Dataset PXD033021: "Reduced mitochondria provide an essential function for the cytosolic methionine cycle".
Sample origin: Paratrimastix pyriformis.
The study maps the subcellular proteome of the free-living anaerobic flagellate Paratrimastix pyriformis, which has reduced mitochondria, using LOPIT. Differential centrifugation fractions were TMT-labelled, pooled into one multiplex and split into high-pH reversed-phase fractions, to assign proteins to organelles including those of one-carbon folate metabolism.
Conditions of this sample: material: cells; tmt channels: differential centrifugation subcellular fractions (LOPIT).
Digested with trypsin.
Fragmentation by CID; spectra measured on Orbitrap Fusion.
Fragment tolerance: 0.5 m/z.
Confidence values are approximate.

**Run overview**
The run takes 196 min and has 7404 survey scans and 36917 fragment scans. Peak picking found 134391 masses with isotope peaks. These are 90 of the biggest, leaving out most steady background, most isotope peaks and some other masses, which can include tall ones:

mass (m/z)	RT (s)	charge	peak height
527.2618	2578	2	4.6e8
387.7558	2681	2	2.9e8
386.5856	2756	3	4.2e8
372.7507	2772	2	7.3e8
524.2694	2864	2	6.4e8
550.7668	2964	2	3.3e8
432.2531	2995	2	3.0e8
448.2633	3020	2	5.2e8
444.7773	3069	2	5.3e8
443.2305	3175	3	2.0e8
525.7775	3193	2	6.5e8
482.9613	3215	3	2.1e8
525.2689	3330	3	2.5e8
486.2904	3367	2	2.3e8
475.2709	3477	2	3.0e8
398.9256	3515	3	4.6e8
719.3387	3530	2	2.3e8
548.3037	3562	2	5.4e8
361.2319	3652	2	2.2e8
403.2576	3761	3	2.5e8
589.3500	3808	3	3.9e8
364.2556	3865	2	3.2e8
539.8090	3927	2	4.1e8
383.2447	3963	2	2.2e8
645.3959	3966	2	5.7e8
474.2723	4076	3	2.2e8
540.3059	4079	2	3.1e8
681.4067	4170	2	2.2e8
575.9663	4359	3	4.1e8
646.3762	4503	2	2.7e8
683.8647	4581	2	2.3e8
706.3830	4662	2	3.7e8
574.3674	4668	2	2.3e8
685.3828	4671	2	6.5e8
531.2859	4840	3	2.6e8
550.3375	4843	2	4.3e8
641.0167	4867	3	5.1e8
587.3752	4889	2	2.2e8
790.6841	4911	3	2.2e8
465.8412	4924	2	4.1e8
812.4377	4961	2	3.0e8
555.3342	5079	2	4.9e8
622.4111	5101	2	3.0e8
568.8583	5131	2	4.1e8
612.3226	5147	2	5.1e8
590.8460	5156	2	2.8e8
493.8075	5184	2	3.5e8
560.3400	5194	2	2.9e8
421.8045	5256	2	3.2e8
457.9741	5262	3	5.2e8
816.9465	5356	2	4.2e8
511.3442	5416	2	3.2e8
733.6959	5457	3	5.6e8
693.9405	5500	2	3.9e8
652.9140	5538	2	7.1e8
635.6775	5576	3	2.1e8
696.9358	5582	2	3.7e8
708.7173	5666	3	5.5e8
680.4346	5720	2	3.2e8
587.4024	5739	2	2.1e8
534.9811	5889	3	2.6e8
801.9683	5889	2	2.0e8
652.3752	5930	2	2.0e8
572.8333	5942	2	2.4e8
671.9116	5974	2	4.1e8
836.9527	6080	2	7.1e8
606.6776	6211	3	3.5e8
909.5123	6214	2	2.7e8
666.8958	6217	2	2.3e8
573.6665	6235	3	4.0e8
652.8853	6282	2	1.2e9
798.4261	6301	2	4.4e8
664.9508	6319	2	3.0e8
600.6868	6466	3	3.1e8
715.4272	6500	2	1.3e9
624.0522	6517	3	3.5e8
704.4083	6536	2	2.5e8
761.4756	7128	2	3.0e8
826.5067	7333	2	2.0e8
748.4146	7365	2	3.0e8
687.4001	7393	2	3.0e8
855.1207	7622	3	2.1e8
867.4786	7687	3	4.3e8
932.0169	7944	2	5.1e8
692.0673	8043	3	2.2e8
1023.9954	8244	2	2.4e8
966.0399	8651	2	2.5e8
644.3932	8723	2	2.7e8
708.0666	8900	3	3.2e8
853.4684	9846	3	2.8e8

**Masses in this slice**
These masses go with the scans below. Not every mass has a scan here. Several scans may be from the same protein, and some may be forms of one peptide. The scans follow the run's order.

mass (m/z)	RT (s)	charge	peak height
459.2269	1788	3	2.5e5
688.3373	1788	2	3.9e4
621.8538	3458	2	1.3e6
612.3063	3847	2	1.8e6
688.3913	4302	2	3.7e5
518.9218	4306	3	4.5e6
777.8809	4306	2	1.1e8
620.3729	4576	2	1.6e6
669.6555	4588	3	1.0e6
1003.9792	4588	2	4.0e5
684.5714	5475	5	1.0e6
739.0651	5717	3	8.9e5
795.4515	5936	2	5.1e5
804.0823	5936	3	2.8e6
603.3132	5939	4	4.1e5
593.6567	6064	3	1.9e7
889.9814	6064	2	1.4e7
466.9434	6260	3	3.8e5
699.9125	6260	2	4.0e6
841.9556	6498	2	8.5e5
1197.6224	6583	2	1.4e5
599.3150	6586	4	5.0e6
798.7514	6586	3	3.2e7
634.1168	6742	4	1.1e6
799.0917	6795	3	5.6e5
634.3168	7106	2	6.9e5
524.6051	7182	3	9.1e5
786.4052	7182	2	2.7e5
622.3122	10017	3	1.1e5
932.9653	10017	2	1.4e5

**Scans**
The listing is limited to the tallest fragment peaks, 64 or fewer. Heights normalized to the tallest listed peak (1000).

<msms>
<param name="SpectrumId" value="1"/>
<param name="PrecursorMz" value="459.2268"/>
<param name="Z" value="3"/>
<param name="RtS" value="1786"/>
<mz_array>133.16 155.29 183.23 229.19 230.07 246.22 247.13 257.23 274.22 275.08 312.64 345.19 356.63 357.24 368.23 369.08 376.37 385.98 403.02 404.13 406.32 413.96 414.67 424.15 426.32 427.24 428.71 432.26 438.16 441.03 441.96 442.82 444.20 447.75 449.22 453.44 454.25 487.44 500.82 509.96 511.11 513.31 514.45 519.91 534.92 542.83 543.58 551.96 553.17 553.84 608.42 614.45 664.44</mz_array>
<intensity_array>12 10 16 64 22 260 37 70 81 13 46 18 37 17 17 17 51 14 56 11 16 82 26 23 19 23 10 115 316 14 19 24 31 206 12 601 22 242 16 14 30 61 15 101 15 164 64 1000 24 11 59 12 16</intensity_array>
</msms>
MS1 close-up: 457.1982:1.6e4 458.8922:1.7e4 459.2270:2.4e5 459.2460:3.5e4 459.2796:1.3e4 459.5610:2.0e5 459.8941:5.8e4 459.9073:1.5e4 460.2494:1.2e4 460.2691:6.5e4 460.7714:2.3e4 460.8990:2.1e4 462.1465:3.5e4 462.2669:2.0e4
Explained peaks:
376.37  y1
513.31  y2
413.96  y5 2+
487.44  y6 2+
551.96  y7 2+
608.42  y8 2+
274.22  b2
403.02  b3
432.26  b7 2+
542.83  y7-H2O 2+
246.22  a2
453.44  parent-H2O 3+
404.13  b3 isotope
514.45  y2 isotope
Best candidate: C[+57.0215]LEM[+15.9949]NAQHK[+229.1629], probability 0.99
Source protein: ornithine carbamoyltransferase (PAPYR_676, M4QW99)

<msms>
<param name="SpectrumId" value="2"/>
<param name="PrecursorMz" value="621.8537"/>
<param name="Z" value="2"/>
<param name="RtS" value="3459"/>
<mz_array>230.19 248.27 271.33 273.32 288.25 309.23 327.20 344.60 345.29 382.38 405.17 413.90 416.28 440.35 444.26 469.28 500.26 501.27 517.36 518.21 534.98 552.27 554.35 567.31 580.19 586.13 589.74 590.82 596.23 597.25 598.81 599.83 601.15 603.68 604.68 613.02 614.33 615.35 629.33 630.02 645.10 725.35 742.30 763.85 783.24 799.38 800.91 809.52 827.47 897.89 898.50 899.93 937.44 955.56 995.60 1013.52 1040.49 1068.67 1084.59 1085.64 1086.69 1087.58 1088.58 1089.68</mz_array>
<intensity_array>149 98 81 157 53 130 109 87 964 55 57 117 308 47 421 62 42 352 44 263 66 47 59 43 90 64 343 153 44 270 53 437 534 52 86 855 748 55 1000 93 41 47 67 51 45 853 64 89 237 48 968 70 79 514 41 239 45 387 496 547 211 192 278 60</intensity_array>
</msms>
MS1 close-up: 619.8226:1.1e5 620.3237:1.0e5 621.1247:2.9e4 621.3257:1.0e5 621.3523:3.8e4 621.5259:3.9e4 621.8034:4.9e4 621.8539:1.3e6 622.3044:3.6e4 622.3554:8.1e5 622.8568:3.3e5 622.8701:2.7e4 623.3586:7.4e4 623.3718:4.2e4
Explained peaks:
288.25  y2
517.36  y4
614.33  y5
742.30  y6
799.38  y7
898.50  y8
345.29  b1
444.26  b2
501.27  b3
629.33  b4
827.47  b6
955.56  b7
1068.67  b8
500.26  y4-NH3
597.25  y5-NH3
725.35  y6-NH3
809.52  b6-H2O
937.44  b7-H2O
416.28  y3 or a2
613.02  parent-H2O 2+
615.35  y5 isotope
Best candidate: [+229.1629]-DVGQPTQLR, probability 0.99
Source protein: Uncharacterized protein (PAPYR_8413, A0ABQ8UAP8)

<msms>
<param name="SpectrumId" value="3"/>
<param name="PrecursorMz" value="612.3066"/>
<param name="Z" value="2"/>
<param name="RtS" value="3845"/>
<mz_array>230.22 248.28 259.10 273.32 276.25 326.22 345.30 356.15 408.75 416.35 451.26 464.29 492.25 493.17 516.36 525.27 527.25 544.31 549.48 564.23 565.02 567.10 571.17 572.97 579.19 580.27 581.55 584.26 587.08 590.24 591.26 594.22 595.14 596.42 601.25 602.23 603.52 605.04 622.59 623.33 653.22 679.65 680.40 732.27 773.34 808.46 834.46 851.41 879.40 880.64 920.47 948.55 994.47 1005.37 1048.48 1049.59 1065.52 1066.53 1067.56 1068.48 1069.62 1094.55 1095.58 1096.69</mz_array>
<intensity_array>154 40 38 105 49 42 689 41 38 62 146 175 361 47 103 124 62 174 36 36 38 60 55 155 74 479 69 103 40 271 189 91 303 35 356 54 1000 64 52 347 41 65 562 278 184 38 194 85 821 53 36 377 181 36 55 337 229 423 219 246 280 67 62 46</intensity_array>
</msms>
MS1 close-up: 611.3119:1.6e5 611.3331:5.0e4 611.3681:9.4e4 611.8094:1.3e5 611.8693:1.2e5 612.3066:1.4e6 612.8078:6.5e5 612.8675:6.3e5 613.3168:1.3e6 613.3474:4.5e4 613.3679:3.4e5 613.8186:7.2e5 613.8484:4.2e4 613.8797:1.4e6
Explained peaks:
276.25  y2
544.31  y5
601.25  y6
732.27  y7
879.40  y8
345.30  b1
492.25  b2
623.33  b3
680.40  b4
834.46  b6
948.55  b7
1049.59  b8
259.10  y2-NH3
527.25  y5-NH3
584.26  y6-NH3
464.29  a2
595.14  a3
920.47  a7
603.52  parent-H2O 2+
493.17  b2 isotope
602.23  y6 isotope
Best candidate: [+229.1629]-DFMGPGNTR, probability 0.99
Source protein: PARP catalytic domain-containing protein (PAPYR_2621, A0ABQ8UPR1)

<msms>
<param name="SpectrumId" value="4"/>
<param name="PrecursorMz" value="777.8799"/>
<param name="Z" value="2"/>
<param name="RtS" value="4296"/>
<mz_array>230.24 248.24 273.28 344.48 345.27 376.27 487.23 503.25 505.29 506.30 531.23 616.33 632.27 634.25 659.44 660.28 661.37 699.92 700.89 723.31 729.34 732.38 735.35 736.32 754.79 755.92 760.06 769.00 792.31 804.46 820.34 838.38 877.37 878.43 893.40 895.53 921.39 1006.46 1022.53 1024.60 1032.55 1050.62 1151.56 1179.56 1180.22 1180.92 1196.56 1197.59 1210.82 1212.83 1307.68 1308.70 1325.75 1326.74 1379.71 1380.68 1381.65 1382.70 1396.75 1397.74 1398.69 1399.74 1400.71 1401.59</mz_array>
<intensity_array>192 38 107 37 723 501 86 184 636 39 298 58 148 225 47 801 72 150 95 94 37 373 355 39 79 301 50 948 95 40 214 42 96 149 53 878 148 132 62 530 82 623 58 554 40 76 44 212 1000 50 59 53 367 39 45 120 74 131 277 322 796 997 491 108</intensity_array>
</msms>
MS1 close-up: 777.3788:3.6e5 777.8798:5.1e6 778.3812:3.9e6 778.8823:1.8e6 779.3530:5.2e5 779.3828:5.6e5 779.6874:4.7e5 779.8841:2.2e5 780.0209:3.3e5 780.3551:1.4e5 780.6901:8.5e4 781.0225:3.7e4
Explained peaks:
376.27  y1
505.29  y2
634.25  y3
735.35  y4
895.53  y5
1024.60  y6
1210.82  y7
345.27  b1
531.23  b2
660.28  b3
820.34  b4
921.39  b5
1050.62  b6
1179.56  b7
487.23  y2-H2O
616.33  y3-H2O
877.37  y5-H2O
878.43  y5-NH3
1006.46  y6-H2O
1032.55  b6-H2O
503.25  a2
632.27  a3
792.31  a4
893.40  a5
1022.53  a6
1151.56  a7
769.00  parent-H2O 2+
506.30  y2 isotope
661.37  b3 isotope
736.32  y4 isotope
Best candidate: [+229.1629]-DWEC[+57.0215]TEEK[+229.1629], probability 0.99
Source protein: ornithine carbamoyltransferase (PAPYR_676, M4QW99)

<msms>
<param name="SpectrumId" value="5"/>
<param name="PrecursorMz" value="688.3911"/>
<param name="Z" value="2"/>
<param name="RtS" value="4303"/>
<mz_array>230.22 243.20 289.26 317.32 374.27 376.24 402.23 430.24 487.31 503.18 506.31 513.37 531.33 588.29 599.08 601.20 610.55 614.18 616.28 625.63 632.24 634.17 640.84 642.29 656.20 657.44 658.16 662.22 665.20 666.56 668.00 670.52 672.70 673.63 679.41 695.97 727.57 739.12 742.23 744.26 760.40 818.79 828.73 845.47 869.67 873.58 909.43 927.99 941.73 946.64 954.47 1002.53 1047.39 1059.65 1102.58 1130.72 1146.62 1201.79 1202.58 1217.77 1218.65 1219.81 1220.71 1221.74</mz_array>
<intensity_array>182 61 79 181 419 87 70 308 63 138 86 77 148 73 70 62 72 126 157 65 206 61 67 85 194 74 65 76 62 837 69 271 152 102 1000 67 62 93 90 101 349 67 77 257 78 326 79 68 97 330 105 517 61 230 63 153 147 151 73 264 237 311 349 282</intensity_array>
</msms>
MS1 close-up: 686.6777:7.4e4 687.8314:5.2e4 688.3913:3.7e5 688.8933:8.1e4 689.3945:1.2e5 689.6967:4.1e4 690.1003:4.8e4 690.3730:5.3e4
Explained peaks:
374.27  y3
503.18  y4
616.28  y5
744.26  y6
845.47  y7
946.64  y8
1059.65  y9
317.32  b1
430.24  b2
531.33  b3
632.24  b4
760.40  b5
873.58  b6
1002.53  b7
1130.72  b8
1201.79  b9
513.37  b3-H2O
289.26  a1
402.23  a2
1102.58  a8
679.41  parent-H2O 2+
Best candidate: [+229.1629]-SLTTQLEQAR, probability 0.99
Source protein: Uncharacterized protein (PAPYR_5656, A0ABQ8UJS7)

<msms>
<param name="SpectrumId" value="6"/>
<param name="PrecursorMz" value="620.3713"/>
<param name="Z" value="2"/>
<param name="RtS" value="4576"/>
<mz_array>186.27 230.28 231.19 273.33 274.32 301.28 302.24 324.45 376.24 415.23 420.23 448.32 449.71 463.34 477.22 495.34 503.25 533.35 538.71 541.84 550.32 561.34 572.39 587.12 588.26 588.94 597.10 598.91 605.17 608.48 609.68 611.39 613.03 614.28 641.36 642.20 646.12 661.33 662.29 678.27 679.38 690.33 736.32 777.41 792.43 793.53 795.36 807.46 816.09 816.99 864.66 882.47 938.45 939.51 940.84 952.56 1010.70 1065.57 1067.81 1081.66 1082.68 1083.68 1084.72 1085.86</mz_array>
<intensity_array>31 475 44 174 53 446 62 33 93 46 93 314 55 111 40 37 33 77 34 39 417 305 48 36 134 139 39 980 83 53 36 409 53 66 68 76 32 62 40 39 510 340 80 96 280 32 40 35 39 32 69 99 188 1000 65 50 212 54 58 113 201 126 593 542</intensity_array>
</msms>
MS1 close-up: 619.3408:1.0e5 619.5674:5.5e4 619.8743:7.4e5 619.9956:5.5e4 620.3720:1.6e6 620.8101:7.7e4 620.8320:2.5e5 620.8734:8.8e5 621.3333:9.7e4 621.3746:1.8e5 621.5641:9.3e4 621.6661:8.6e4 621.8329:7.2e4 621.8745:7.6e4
Explained peaks:
376.24  y1
463.34  y2
550.32  y3
679.38  y4
792.43  y5
939.51  y6
301.28  b1
448.32  b2
561.34  b3
690.33  b4
777.41  b5
661.33  y4-H2O
273.33  a1
420.23  a2
611.39  parent-H2O 2+
793.53  y5 isotope
Best candidate: [+229.1629]-AFIESSK[+229.1629], probability 0.99
Source protein: G-patch domain-containing protein (PAPYR_344, A0ABQ8UZT8)

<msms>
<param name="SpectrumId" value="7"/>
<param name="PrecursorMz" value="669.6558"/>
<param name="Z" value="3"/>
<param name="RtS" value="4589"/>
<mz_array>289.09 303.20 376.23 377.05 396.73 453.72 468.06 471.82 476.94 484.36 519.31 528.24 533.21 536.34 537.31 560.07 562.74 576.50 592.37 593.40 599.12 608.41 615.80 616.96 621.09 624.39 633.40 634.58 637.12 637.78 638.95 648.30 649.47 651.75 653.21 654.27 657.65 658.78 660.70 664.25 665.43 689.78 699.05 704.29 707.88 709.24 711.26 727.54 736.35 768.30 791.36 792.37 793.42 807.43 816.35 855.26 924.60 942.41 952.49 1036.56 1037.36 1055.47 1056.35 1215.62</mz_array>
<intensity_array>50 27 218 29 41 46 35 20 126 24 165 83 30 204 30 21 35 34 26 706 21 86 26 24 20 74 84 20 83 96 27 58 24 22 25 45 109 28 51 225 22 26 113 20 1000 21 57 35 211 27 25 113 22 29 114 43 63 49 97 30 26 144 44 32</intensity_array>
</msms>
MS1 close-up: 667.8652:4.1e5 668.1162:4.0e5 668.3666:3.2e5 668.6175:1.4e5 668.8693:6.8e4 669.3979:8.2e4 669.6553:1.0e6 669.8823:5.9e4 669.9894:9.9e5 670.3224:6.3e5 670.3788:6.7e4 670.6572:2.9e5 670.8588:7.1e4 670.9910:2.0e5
Explained peaks:
376.23  y1
536.34  y2
593.40  y3
664.25  y4
792.37  y5
952.49  y6
533.21  y7 2+
624.39  b3
711.26  b4
768.30  b5
855.26  b6
942.41  b7
1055.47  b8
528.24  b8 2+
1215.62  b9
608.41  b9 2+
707.88  b11 2+
736.35  b12 2+
816.35  b13 2+
699.05  b11-H2O 2+
289.09  a1
476.94  y6 2+ or b2
519.31  y2-NH3 or b8-H2O 2+
377.05  y1 isotope
537.31  y2 isotope
665.43  y4 isotope
793.42  y5 isotope
1056.35  b8 isotope
Best candidate: [+229.1629]-SC[+57.0215]FSGSSLC[+57.0215]QAGC[+57.0215]K[+229.1629], probability 0.99
Source protein: C1 family cathepsin B20 (PAPYR_8095, A0ABQ8UIH0)

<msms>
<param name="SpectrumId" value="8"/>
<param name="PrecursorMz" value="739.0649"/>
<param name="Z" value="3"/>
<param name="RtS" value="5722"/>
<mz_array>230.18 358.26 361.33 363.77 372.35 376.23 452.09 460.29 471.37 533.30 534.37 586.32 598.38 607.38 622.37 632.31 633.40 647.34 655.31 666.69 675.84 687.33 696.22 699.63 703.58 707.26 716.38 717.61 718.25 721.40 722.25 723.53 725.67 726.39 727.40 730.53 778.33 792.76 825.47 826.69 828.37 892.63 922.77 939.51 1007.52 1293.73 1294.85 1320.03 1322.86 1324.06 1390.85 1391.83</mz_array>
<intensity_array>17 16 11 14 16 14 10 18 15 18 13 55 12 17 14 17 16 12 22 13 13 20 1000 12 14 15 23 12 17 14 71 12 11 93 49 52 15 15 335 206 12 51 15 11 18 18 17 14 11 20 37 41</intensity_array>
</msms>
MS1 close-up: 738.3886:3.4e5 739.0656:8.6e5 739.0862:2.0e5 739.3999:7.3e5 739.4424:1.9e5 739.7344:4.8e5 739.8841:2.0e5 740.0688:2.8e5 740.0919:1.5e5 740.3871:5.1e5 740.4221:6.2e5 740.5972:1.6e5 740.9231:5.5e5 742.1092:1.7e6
Explained peaks:
1390.85  y13
696.22  y13 2+
655.31  b5
726.39  b6
825.47  b7
727.40  b6 isotope
Best candidate: [+229.1629]-AAPEGAVPPEGALGHVATWR, probability 0.99
Source protein: Nitroreductase family protein (PAPYR_8698, A0ABQ8UDK8)

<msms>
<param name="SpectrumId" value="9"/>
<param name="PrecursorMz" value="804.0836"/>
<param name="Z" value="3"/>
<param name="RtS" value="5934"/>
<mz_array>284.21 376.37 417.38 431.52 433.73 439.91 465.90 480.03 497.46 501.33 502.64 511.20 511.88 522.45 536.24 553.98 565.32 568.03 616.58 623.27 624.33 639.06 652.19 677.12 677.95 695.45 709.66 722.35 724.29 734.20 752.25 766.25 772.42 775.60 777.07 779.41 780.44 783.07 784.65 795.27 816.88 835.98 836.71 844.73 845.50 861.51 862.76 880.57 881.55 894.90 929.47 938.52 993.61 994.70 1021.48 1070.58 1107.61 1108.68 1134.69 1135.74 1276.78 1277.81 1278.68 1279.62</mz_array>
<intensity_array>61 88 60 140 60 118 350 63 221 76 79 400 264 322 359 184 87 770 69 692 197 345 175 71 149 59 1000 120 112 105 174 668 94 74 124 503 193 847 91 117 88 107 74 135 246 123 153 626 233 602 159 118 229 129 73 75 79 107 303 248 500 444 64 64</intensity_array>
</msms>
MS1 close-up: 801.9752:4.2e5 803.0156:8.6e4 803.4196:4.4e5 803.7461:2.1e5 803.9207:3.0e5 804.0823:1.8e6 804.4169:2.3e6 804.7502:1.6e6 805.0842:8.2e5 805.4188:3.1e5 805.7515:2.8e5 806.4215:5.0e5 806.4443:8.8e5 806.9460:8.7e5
Explained peaks:
376.37  y1
536.24  y2
623.27  y3
722.35  y4
779.41  y5
880.57  y6
993.61  y7
497.46  y7 2+
1108.68  y8
1276.78  y10
639.06  y10 2+
695.45  y11 2+
775.60  y12 2+
724.29  b4
861.51  b5
431.52  b5 2+
1021.48  b6
511.20  b6 2+
1134.69  b7
568.03  b7 2+
616.58  b8 2+
652.19  b9 2+
709.66  b10 2+
766.25  b11 2+
816.88  b12 2+
894.90  b14 2+
624.33  y3 isotope
780.44  y5 isotope
881.55  y6 isotope
994.70  y7 isotope
1135.74  b7 isotope
1277.81  y10 isotope
Best candidate: [+229.1629]-ALYM[+15.9949]HC[+57.0215]LPADITGVSC[+57.0215]K[+229.1629], probability 0.99
Source protein: ornithine carbamoyltransferase (PAPYR_676, M4QW99)

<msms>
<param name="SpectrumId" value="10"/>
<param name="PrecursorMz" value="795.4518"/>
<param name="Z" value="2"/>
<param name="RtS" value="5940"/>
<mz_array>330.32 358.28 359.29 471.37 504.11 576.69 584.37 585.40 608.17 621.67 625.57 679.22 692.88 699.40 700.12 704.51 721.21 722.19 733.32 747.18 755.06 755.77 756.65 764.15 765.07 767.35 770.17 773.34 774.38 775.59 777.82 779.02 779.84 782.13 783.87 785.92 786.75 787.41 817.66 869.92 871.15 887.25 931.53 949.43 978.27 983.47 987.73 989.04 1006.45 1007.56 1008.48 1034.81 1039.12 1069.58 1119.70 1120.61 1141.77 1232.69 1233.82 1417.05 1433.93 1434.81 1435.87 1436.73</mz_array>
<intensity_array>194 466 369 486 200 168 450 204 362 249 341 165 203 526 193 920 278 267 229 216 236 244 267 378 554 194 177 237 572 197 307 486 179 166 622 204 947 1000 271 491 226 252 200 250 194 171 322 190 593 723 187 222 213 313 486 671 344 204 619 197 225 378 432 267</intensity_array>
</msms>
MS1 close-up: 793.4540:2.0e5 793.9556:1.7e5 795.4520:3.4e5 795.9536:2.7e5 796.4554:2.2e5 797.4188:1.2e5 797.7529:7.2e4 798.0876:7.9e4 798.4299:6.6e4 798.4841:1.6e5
Explained peaks:
608.17  y5
721.21  y6
949.43  y8
1006.45  y9
504.11  y9 2+
1119.70  y10
1232.69  y11
358.28  b1
471.37  b2
584.37  b3
931.53  y8-H2O
330.32  a1
786.75  parent-H2O 2+
585.40  b3 isotope
Best candidate: [+229.1629]-QLLGNNLGTFQR, probability 0.99
Source protein: YbjN domain-containing protein (PAPYR_4560, A0ABQ8UL12)

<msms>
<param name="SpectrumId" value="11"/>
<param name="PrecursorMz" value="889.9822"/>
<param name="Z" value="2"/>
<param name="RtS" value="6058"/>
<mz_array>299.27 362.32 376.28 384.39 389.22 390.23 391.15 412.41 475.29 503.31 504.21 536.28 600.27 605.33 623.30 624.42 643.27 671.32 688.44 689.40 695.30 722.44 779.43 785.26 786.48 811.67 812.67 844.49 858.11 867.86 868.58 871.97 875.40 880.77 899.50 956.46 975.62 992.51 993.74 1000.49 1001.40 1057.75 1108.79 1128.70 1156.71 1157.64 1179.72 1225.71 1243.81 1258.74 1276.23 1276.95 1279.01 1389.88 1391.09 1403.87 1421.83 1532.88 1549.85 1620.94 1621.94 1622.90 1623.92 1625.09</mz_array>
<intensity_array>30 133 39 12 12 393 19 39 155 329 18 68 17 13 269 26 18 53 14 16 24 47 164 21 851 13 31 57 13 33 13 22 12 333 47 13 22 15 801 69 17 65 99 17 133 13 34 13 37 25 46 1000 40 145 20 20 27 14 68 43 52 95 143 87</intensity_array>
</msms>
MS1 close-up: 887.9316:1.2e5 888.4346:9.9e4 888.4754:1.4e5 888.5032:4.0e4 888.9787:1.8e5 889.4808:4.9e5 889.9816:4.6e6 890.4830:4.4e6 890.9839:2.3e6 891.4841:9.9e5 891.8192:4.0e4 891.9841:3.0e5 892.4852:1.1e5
Relative to scan 9, the neutral mass is about 631.28 Da lighter. Shared peaks include scan 9's y2, y3, y4, y5, y7, y8, y10 and y11 2+. Shifted by that mass: scan 9's b6 to 390.23 (b1 here), b7 to 503.31 (b2 here).
Explained peaks:
376.28  y1
536.28  y2
623.30  y3
722.44  y4
779.43  y5
993.74  y7
1108.79  y8
1179.72  y9
1276.95  y10
1389.88  y11
695.30  y11 2+
390.23  b1
503.31  b2
671.32  b4
786.48  b5
899.50  b6
1000.49  b7
1057.75  b8
1156.71  b9
1243.81  b10
1403.87  b11
975.62  y7-H2O
1258.74  y10-H2O
1225.71  b10-H2O
362.32  a1
475.29  a2
391.15  b1 isotope
504.21  b2 isotope
624.42  y3 isotope
1001.40  b7 isotope
1157.64  b9 isotope
Best candidate: [+229.1629]-C[+57.0215]LPADITGVSC[+57.0215]K[+229.1629], probability 0.99
Source protein: ornithine carbamoyltransferase (PAPYR_676, M4QW99)

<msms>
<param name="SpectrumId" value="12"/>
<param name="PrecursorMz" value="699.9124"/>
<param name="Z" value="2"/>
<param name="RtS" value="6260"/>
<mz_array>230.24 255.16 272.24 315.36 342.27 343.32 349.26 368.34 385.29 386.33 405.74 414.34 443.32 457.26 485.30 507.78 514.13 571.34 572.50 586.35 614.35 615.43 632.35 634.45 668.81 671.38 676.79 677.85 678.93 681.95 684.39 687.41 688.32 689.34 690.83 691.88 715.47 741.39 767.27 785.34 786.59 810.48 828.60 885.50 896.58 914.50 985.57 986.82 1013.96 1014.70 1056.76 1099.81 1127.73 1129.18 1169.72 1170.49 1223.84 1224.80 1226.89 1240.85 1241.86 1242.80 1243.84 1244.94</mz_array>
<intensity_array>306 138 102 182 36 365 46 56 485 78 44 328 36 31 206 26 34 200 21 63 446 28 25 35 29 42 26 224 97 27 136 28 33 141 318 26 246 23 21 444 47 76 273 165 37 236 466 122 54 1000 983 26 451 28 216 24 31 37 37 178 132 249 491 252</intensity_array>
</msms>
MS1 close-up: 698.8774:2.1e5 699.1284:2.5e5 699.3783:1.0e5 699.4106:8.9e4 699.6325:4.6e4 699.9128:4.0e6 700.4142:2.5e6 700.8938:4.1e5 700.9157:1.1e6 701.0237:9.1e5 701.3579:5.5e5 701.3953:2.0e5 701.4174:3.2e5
Explained peaks:
272.24  y2
385.29  y3
571.34  y5
684.39  y6
785.34  y7
914.50  y8
985.57  y9
1056.76  y10
343.32  b1
414.34  b2
485.30  b3
614.35  b4
715.47  b5
828.60  b6
885.50  b7
1014.70  b8
1127.73  b9
1224.80  b10
255.16  y2-NH3
368.34  y3-NH3
896.58  y8-H2O
810.48  b6-H2O
315.36  a1
586.35  a4
687.41  a5
690.83  parent-H2O 2+
572.50  y5 isotope
615.43  b4 isotope
Best candidate: [+229.1629]-LAAETLGELPR, probability 0.99
Source protein: Nicotinic receptor-associated protein 1 (PAPYR_5634, A0ABQ8ULT5)

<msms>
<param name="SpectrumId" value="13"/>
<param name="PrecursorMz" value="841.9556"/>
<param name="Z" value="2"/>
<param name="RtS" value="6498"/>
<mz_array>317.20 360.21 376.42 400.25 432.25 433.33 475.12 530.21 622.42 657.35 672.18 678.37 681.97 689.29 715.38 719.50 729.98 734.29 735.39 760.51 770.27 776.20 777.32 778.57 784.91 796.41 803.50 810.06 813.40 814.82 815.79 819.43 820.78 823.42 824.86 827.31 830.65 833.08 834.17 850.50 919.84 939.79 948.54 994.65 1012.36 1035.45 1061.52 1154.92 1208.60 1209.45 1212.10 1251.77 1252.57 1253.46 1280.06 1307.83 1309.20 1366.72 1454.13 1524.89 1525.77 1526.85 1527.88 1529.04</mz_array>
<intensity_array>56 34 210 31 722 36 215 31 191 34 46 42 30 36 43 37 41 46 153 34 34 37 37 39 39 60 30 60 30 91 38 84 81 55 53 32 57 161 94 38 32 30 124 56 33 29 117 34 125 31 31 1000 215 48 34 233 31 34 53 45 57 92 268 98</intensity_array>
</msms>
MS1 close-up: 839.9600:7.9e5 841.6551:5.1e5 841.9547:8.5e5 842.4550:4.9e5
Explained peaks:
376.42  y1
475.12  y2
622.42  y3
735.39  y4
994.65  y6
1251.77  y8
1366.72  y9
317.20  b1
432.25  b2
689.29  b4
948.54  b6
1061.52  b7
1208.60  b8
1307.83  b9
833.08  parent-H2O 2+
433.33  b2 isotope
1209.45  b8 isotope
1252.57  y8 isotope
Best candidate: [+229.1629]-SDPC[+57.0215]C[+57.0215]VLFVK[+229.1629], probability 0.99
Source protein: Nicotinic receptor-associated protein 1 (PAPYR_5634, A0ABQ8ULT5)

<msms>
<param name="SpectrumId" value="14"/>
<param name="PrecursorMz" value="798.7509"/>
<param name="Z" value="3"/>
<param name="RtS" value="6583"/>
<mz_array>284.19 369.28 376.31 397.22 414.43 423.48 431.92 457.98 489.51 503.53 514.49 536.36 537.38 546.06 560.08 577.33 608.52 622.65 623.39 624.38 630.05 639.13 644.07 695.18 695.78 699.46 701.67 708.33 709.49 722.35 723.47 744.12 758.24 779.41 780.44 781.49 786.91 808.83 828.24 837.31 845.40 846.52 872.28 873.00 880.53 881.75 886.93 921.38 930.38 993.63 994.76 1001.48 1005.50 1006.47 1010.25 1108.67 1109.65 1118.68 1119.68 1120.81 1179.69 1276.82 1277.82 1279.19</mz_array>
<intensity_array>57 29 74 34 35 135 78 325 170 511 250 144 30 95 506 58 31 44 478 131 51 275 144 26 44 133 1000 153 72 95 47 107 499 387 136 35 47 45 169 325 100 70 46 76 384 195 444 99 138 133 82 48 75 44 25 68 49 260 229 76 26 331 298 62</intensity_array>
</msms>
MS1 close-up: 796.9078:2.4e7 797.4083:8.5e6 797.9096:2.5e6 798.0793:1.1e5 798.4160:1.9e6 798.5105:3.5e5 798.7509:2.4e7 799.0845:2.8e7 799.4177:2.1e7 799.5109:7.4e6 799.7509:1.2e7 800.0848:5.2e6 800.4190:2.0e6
Relative to scan 9, the neutral mass is about 16.00 Da lighter. Shared peaks include scan 9's y3, y4, y5, y6, y7, y8, y10 and y10 2+. Moved by the same mass, divided by the ion's charge: scan 9's b4 to 708.33, b5 to 845.40, b5 2+ to 423.48, b6 to 1005.50, b6 2+ to 503.53.
Explained peaks:
376.31  y1
536.36  y2
623.39  y3
722.35  y4
779.41  y5
880.53  y6
993.63  y7
1108.67  y8
1179.69  y9
1276.82  y10
639.13  y10 2+
414.43  b2
577.33  b3
708.33  b4
845.40  b5
423.48  b5 2+
1005.50  b6
503.53  b6 2+
1118.68  b7
560.08  b7 2+
608.52  b8 2+
644.07  b9 2+
701.67  b10 2+
758.24  b11 2+
837.31  b13 2+
886.93  b14 2+
930.38  b15 2+
1010.25  b16 2+
546.06  y8-H2O 2+
630.05  y10-H2O 2+
828.24  b13-H2O 2+
537.38  y2 isotope
624.38  y3 isotope
709.49  b4 isotope
723.47  y4 isotope
780.44  y5 isotope
846.52  b5 isotope
994.76  y7 isotope
1006.47  b6 isotope
1109.65  y8 isotope
1119.68  b7 isotope
1277.82  y10 isotope
Best candidate: [+229.1629]-ALYMHC[+57.0215]LPADITGVSC[+57.0215]K[+229.1629], probability 0.99
Source protein: ornithine carbamoyltransferase (PAPYR_676, M4QW99)

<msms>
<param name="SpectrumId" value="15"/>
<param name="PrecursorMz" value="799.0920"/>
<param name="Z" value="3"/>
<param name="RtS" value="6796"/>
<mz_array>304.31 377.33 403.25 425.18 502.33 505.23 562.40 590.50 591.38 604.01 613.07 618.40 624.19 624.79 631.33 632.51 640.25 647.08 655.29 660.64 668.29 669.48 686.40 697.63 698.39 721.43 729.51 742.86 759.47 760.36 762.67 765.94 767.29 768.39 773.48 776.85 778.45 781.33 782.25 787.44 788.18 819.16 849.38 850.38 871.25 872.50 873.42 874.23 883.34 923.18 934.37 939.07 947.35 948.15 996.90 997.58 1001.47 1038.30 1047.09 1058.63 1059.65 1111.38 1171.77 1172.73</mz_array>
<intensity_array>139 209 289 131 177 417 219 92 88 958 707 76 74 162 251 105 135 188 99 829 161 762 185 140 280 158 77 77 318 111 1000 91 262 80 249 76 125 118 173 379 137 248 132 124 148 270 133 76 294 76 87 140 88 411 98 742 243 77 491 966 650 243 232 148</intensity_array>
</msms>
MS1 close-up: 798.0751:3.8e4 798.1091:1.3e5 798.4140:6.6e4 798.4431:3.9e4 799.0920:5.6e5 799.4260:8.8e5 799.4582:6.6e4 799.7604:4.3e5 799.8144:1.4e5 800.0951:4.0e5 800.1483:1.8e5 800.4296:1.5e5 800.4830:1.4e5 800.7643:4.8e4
Explained peaks:
304.31  y2
403.25  y3
502.33  y4
631.33  y5
759.47  y6
872.50  y7
1001.47  y8
1058.63  y9
1171.77  y10
923.18  y16 2+
721.43  b5
505.23  b7 2+
562.40  b8 2+
613.07  b9 2+
669.48  b10 2+
762.67  b12 2+
819.16  b13 2+
996.90  b16 2+
1111.38  b18 2+
604.01  b9-H2O 2+
632.51  y5 isotope
760.36  y6 isotope
873.42  y7 isotope
1059.65  y9 isotope
1172.73  y10 isotope
Best candidate: [+229.1629]-HIAGLQC[+57.0215]NTLGELQEVVER, probability 0.99
Source protein: Uncharacterized protein (PAPYR_8413, A0ABQ8UAP8)

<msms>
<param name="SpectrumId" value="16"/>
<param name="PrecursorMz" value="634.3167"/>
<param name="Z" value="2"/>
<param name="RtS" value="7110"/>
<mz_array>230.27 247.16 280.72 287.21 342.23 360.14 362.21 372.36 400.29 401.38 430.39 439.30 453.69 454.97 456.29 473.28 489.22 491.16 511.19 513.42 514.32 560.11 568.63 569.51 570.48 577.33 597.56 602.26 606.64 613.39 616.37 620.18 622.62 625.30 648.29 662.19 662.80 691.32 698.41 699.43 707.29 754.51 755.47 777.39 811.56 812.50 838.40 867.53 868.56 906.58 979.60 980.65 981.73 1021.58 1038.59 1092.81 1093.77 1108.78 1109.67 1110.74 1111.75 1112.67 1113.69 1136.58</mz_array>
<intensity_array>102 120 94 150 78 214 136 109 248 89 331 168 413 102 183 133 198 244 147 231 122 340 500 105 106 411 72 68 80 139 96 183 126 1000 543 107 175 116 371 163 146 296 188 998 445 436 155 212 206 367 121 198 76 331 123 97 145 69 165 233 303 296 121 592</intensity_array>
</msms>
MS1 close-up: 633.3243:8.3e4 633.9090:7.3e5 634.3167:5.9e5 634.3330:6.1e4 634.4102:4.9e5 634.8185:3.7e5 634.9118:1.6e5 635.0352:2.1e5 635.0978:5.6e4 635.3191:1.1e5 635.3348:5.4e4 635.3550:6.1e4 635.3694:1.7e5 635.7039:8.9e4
Explained peaks:
247.16  y2
362.21  y3
491.16  y4
620.18  y5
691.32  y6
838.40  y7
430.39  b2
577.33  b3
648.29  b4
777.39  b5
906.58  b6
1021.58  b7
1136.58  b8
473.28  y4-H2O
602.26  y5-H2O
1108.78  a8
625.30  parent-H2O 2+
Best candidate: [+229.1629]-TVFAEEDDL, probability 0.99
Source protein: Uncharacterized protein (PAPYR_8413, A0ABQ8UAP8)

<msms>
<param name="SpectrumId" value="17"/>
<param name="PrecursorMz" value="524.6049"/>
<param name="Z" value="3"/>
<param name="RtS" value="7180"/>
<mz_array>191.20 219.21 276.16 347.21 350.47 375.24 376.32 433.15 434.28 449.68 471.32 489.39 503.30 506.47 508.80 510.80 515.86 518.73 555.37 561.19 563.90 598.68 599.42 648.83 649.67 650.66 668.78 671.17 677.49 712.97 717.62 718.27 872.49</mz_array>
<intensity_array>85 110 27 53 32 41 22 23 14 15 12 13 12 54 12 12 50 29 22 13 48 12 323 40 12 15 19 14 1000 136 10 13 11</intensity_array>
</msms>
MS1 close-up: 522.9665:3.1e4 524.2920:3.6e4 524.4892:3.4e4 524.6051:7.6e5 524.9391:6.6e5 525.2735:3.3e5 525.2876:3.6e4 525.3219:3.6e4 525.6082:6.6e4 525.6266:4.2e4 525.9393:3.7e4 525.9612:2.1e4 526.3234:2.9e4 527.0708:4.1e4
Explained peaks:
506.47  y8 2+
563.90  y9 2+
599.42  y10 2+
648.83  y11 2+
433.15  y11 3+
677.49  y12 2+
712.97  y13 2+
219.21  b2
276.16  b3
375.24  b4
191.20  a2
347.21  a4
518.73  parent-H2O 3+
Best candidate: FAGVADLLNHMVER, probability 0.99
Source protein: ornithine carbamoyltransferase (PAPYR_676, M4QW99)

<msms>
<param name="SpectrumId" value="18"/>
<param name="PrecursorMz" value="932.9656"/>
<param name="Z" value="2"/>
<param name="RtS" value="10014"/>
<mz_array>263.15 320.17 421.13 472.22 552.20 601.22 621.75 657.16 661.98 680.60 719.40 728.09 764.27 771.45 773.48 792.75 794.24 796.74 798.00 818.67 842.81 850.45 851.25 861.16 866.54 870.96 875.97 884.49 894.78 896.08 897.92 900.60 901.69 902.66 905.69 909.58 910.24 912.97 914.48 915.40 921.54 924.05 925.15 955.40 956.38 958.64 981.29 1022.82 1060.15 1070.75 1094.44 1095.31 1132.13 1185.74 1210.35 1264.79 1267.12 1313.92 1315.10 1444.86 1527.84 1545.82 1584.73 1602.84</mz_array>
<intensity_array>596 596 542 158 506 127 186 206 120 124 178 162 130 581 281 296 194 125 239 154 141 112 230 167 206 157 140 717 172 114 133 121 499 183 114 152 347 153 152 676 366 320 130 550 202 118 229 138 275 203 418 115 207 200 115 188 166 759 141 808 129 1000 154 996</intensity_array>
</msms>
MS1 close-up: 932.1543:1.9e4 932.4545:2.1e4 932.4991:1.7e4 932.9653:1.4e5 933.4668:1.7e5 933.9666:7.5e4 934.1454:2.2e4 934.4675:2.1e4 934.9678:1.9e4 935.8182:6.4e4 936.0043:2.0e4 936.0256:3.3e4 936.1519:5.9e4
Explained peaks:
263.15  y2
320.17  y3
421.13  y4
552.20  y5
910.24  y9
981.29  y10
1094.44  y11
1264.79  y13
472.22  b2
601.22  b3
771.45  b5
884.49  b6
955.40  b7
1070.75  b8
1185.74  b9
1444.86  b12
1545.82  b13
1602.84  b14
866.54  b6-H2O
1527.84  b13-H2O
1584.73  b14-H2O
924.05  parent-H2O 2+
956.38  b7 isotope
1095.31  y11 isotope
Best candidate: [+229.1629]-EIEGLLADDGAMTGPF, probability 0.99
Source protein: Nitroreductase family protein (PAPYR_8698, A0ABQ8UDK8)

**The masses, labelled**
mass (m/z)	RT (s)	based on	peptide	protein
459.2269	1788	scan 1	C[+57.0215]LEM[+15.9949]NAQHK[+229.1629]	ornithine carbamoyltransferase (M4QW99)
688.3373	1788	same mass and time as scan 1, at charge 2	C[+57.0215]LEM[+15.9949]NAQHK[+229.1629]	ornithine carbamoyltransferase (M4QW99)
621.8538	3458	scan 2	[+229.1629]-DVGQPTQLR	Uncharacterized protein (A0ABQ8UAP8)
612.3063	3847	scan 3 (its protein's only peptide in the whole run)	[+229.1629]-DFMGPGNTR	PARP catalytic domain-containing protein (A0ABQ8UPR1) (rests on one peptide)
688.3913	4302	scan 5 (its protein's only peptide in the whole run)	[+229.1629]-SLTTQLEQAR	Uncharacterized protein (A0ABQ8UJS7) (rests on one peptide)
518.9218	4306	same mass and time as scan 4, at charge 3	[+229.1629]-DWEC[+57.0215]TEEK[+229.1629]	ornithine carbamoyltransferase (M4QW99)
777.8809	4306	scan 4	[+229.1629]-DWEC[+57.0215]TEEK[+229.1629]	ornithine carbamoyltransferase (M4QW99)
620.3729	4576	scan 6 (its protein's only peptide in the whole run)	[+229.1629]-AFIESSK[+229.1629]	G-patch domain-containing protein (A0ABQ8UZT8) (rests on one peptide)
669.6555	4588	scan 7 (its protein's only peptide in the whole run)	[+229.1629]-SC[+57.0215]FSGSSLC[+57.0215]QAGC[+57.0215]K[+229.1629]	C1 family cathepsin B20 (A0ABQ8UIH0) (rests on one peptide)
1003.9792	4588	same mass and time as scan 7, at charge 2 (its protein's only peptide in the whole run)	[+229.1629]-SC[+57.0215]FSGSSLC[+57.0215]QAGC[+57.0215]K[+229.1629]	C1 family cathepsin B20 (A0ABQ8UIH0) (rests on one peptide)
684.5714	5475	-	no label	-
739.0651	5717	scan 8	[+229.1629]-AAPEGAVPPEGALGHVATWR	Nitroreductase family protein (A0ABQ8UDK8)
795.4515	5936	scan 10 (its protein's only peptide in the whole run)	[+229.1629]-QLLGNNLGTFQR	YbjN domain-containing protein (A0ABQ8UL12) (rests on one peptide)
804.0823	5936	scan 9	[+229.1629]-ALYM[+15.9949]HC[+57.0215]LPADITGVSC[+57.0215]K[+229.1629]	ornithine carbamoyltransferase (M4QW99)
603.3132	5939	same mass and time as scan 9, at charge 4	[+229.1629]-ALYM[+15.9949]HC[+57.0215]LPADITGVSC[+57.0215]K[+229.1629]	ornithine carbamoyltransferase (M4QW99)
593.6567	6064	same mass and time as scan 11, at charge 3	[+229.1629]-C[+57.0215]LPADITGVSC[+57.0215]K[+229.1629]	ornithine carbamoyltransferase (M4QW99)
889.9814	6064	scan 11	[+229.1629]-C[+57.0215]LPADITGVSC[+57.0215]K[+229.1629]	ornithine carbamoyltransferase (M4QW99)
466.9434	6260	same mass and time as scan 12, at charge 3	[+229.1629]-LAAETLGELPR	Nicotinic receptor-associated protein 1 (A0ABQ8ULT5)
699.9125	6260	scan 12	[+229.1629]-LAAETLGELPR	Nicotinic receptor-associated protein 1 (A0ABQ8ULT5)
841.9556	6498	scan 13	[+229.1629]-SDPC[+57.0215]C[+57.0215]VLFVK[+229.1629]	Nicotinic receptor-associated protein 1 (A0ABQ8ULT5)
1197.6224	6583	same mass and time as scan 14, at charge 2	[+229.1629]-ALYMHC[+57.0215]LPADITGVSC[+57.0215]K[+229.1629]	ornithine carbamoyltransferase (M4QW99)
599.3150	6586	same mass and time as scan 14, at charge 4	[+229.1629]-ALYMHC[+57.0215]LPADITGVSC[+57.0215]K[+229.1629]	ornithine carbamoyltransferase (M4QW99)
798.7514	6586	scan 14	[+229.1629]-ALYMHC[+57.0215]LPADITGVSC[+57.0215]K[+229.1629]	ornithine carbamoyltransferase (M4QW99)
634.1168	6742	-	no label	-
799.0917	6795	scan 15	[+229.1629]-HIAGLQC[+57.0215]NTLGELQEVVER	Uncharacterized protein (A0ABQ8UAP8)
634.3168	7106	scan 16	[+229.1629]-TVFAEEDDL	Uncharacterized protein (A0ABQ8UAP8)
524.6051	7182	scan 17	FAGVADLLNHMVER	ornithine carbamoyltransferase (M4QW99)
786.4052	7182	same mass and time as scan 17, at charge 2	FAGVADLLNHMVER	ornithine carbamoyltransferase (M4QW99)
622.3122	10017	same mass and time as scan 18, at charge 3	[+229.1629]-EIEGLLADDGAMTGPF	Nitroreductase family protein (A0ABQ8UDK8)
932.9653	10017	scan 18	[+229.1629]-EIEGLLADDGAMTGPF	Nitroreductase family protein (A0ABQ8UDK8)

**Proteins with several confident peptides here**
- Scans 1, 4, 9, 11, 14 and 17: 5 peptides of ornithine carbamoyltransferase (PAPYR_676, M4QW99). These scans cover residues 314-330, 339-355 and 391-404 of its 412 residues.
- Scans 2, 15 and 16: 3 peptides of Uncharacterized protein (PAPYR_8413, A0ABQ8UAP8). These scans cover residues 231-239, 506-524 and 752-760 of its 760 residues.
- Scans 8 and 18: 2 peptides of Nitroreductase family protein (PAPYR_8698, A0ABQ8UDK8). These scans cover residues 119-134 and 330-349 of its 352 residues.
- Scans 12 and 13: 2 peptides of Nicotinic receptor-associated protein 1 (PAPYR_5634, A0ABQ8ULT5). These scans cover residues 42-51 and 473-483 of its 568 residues.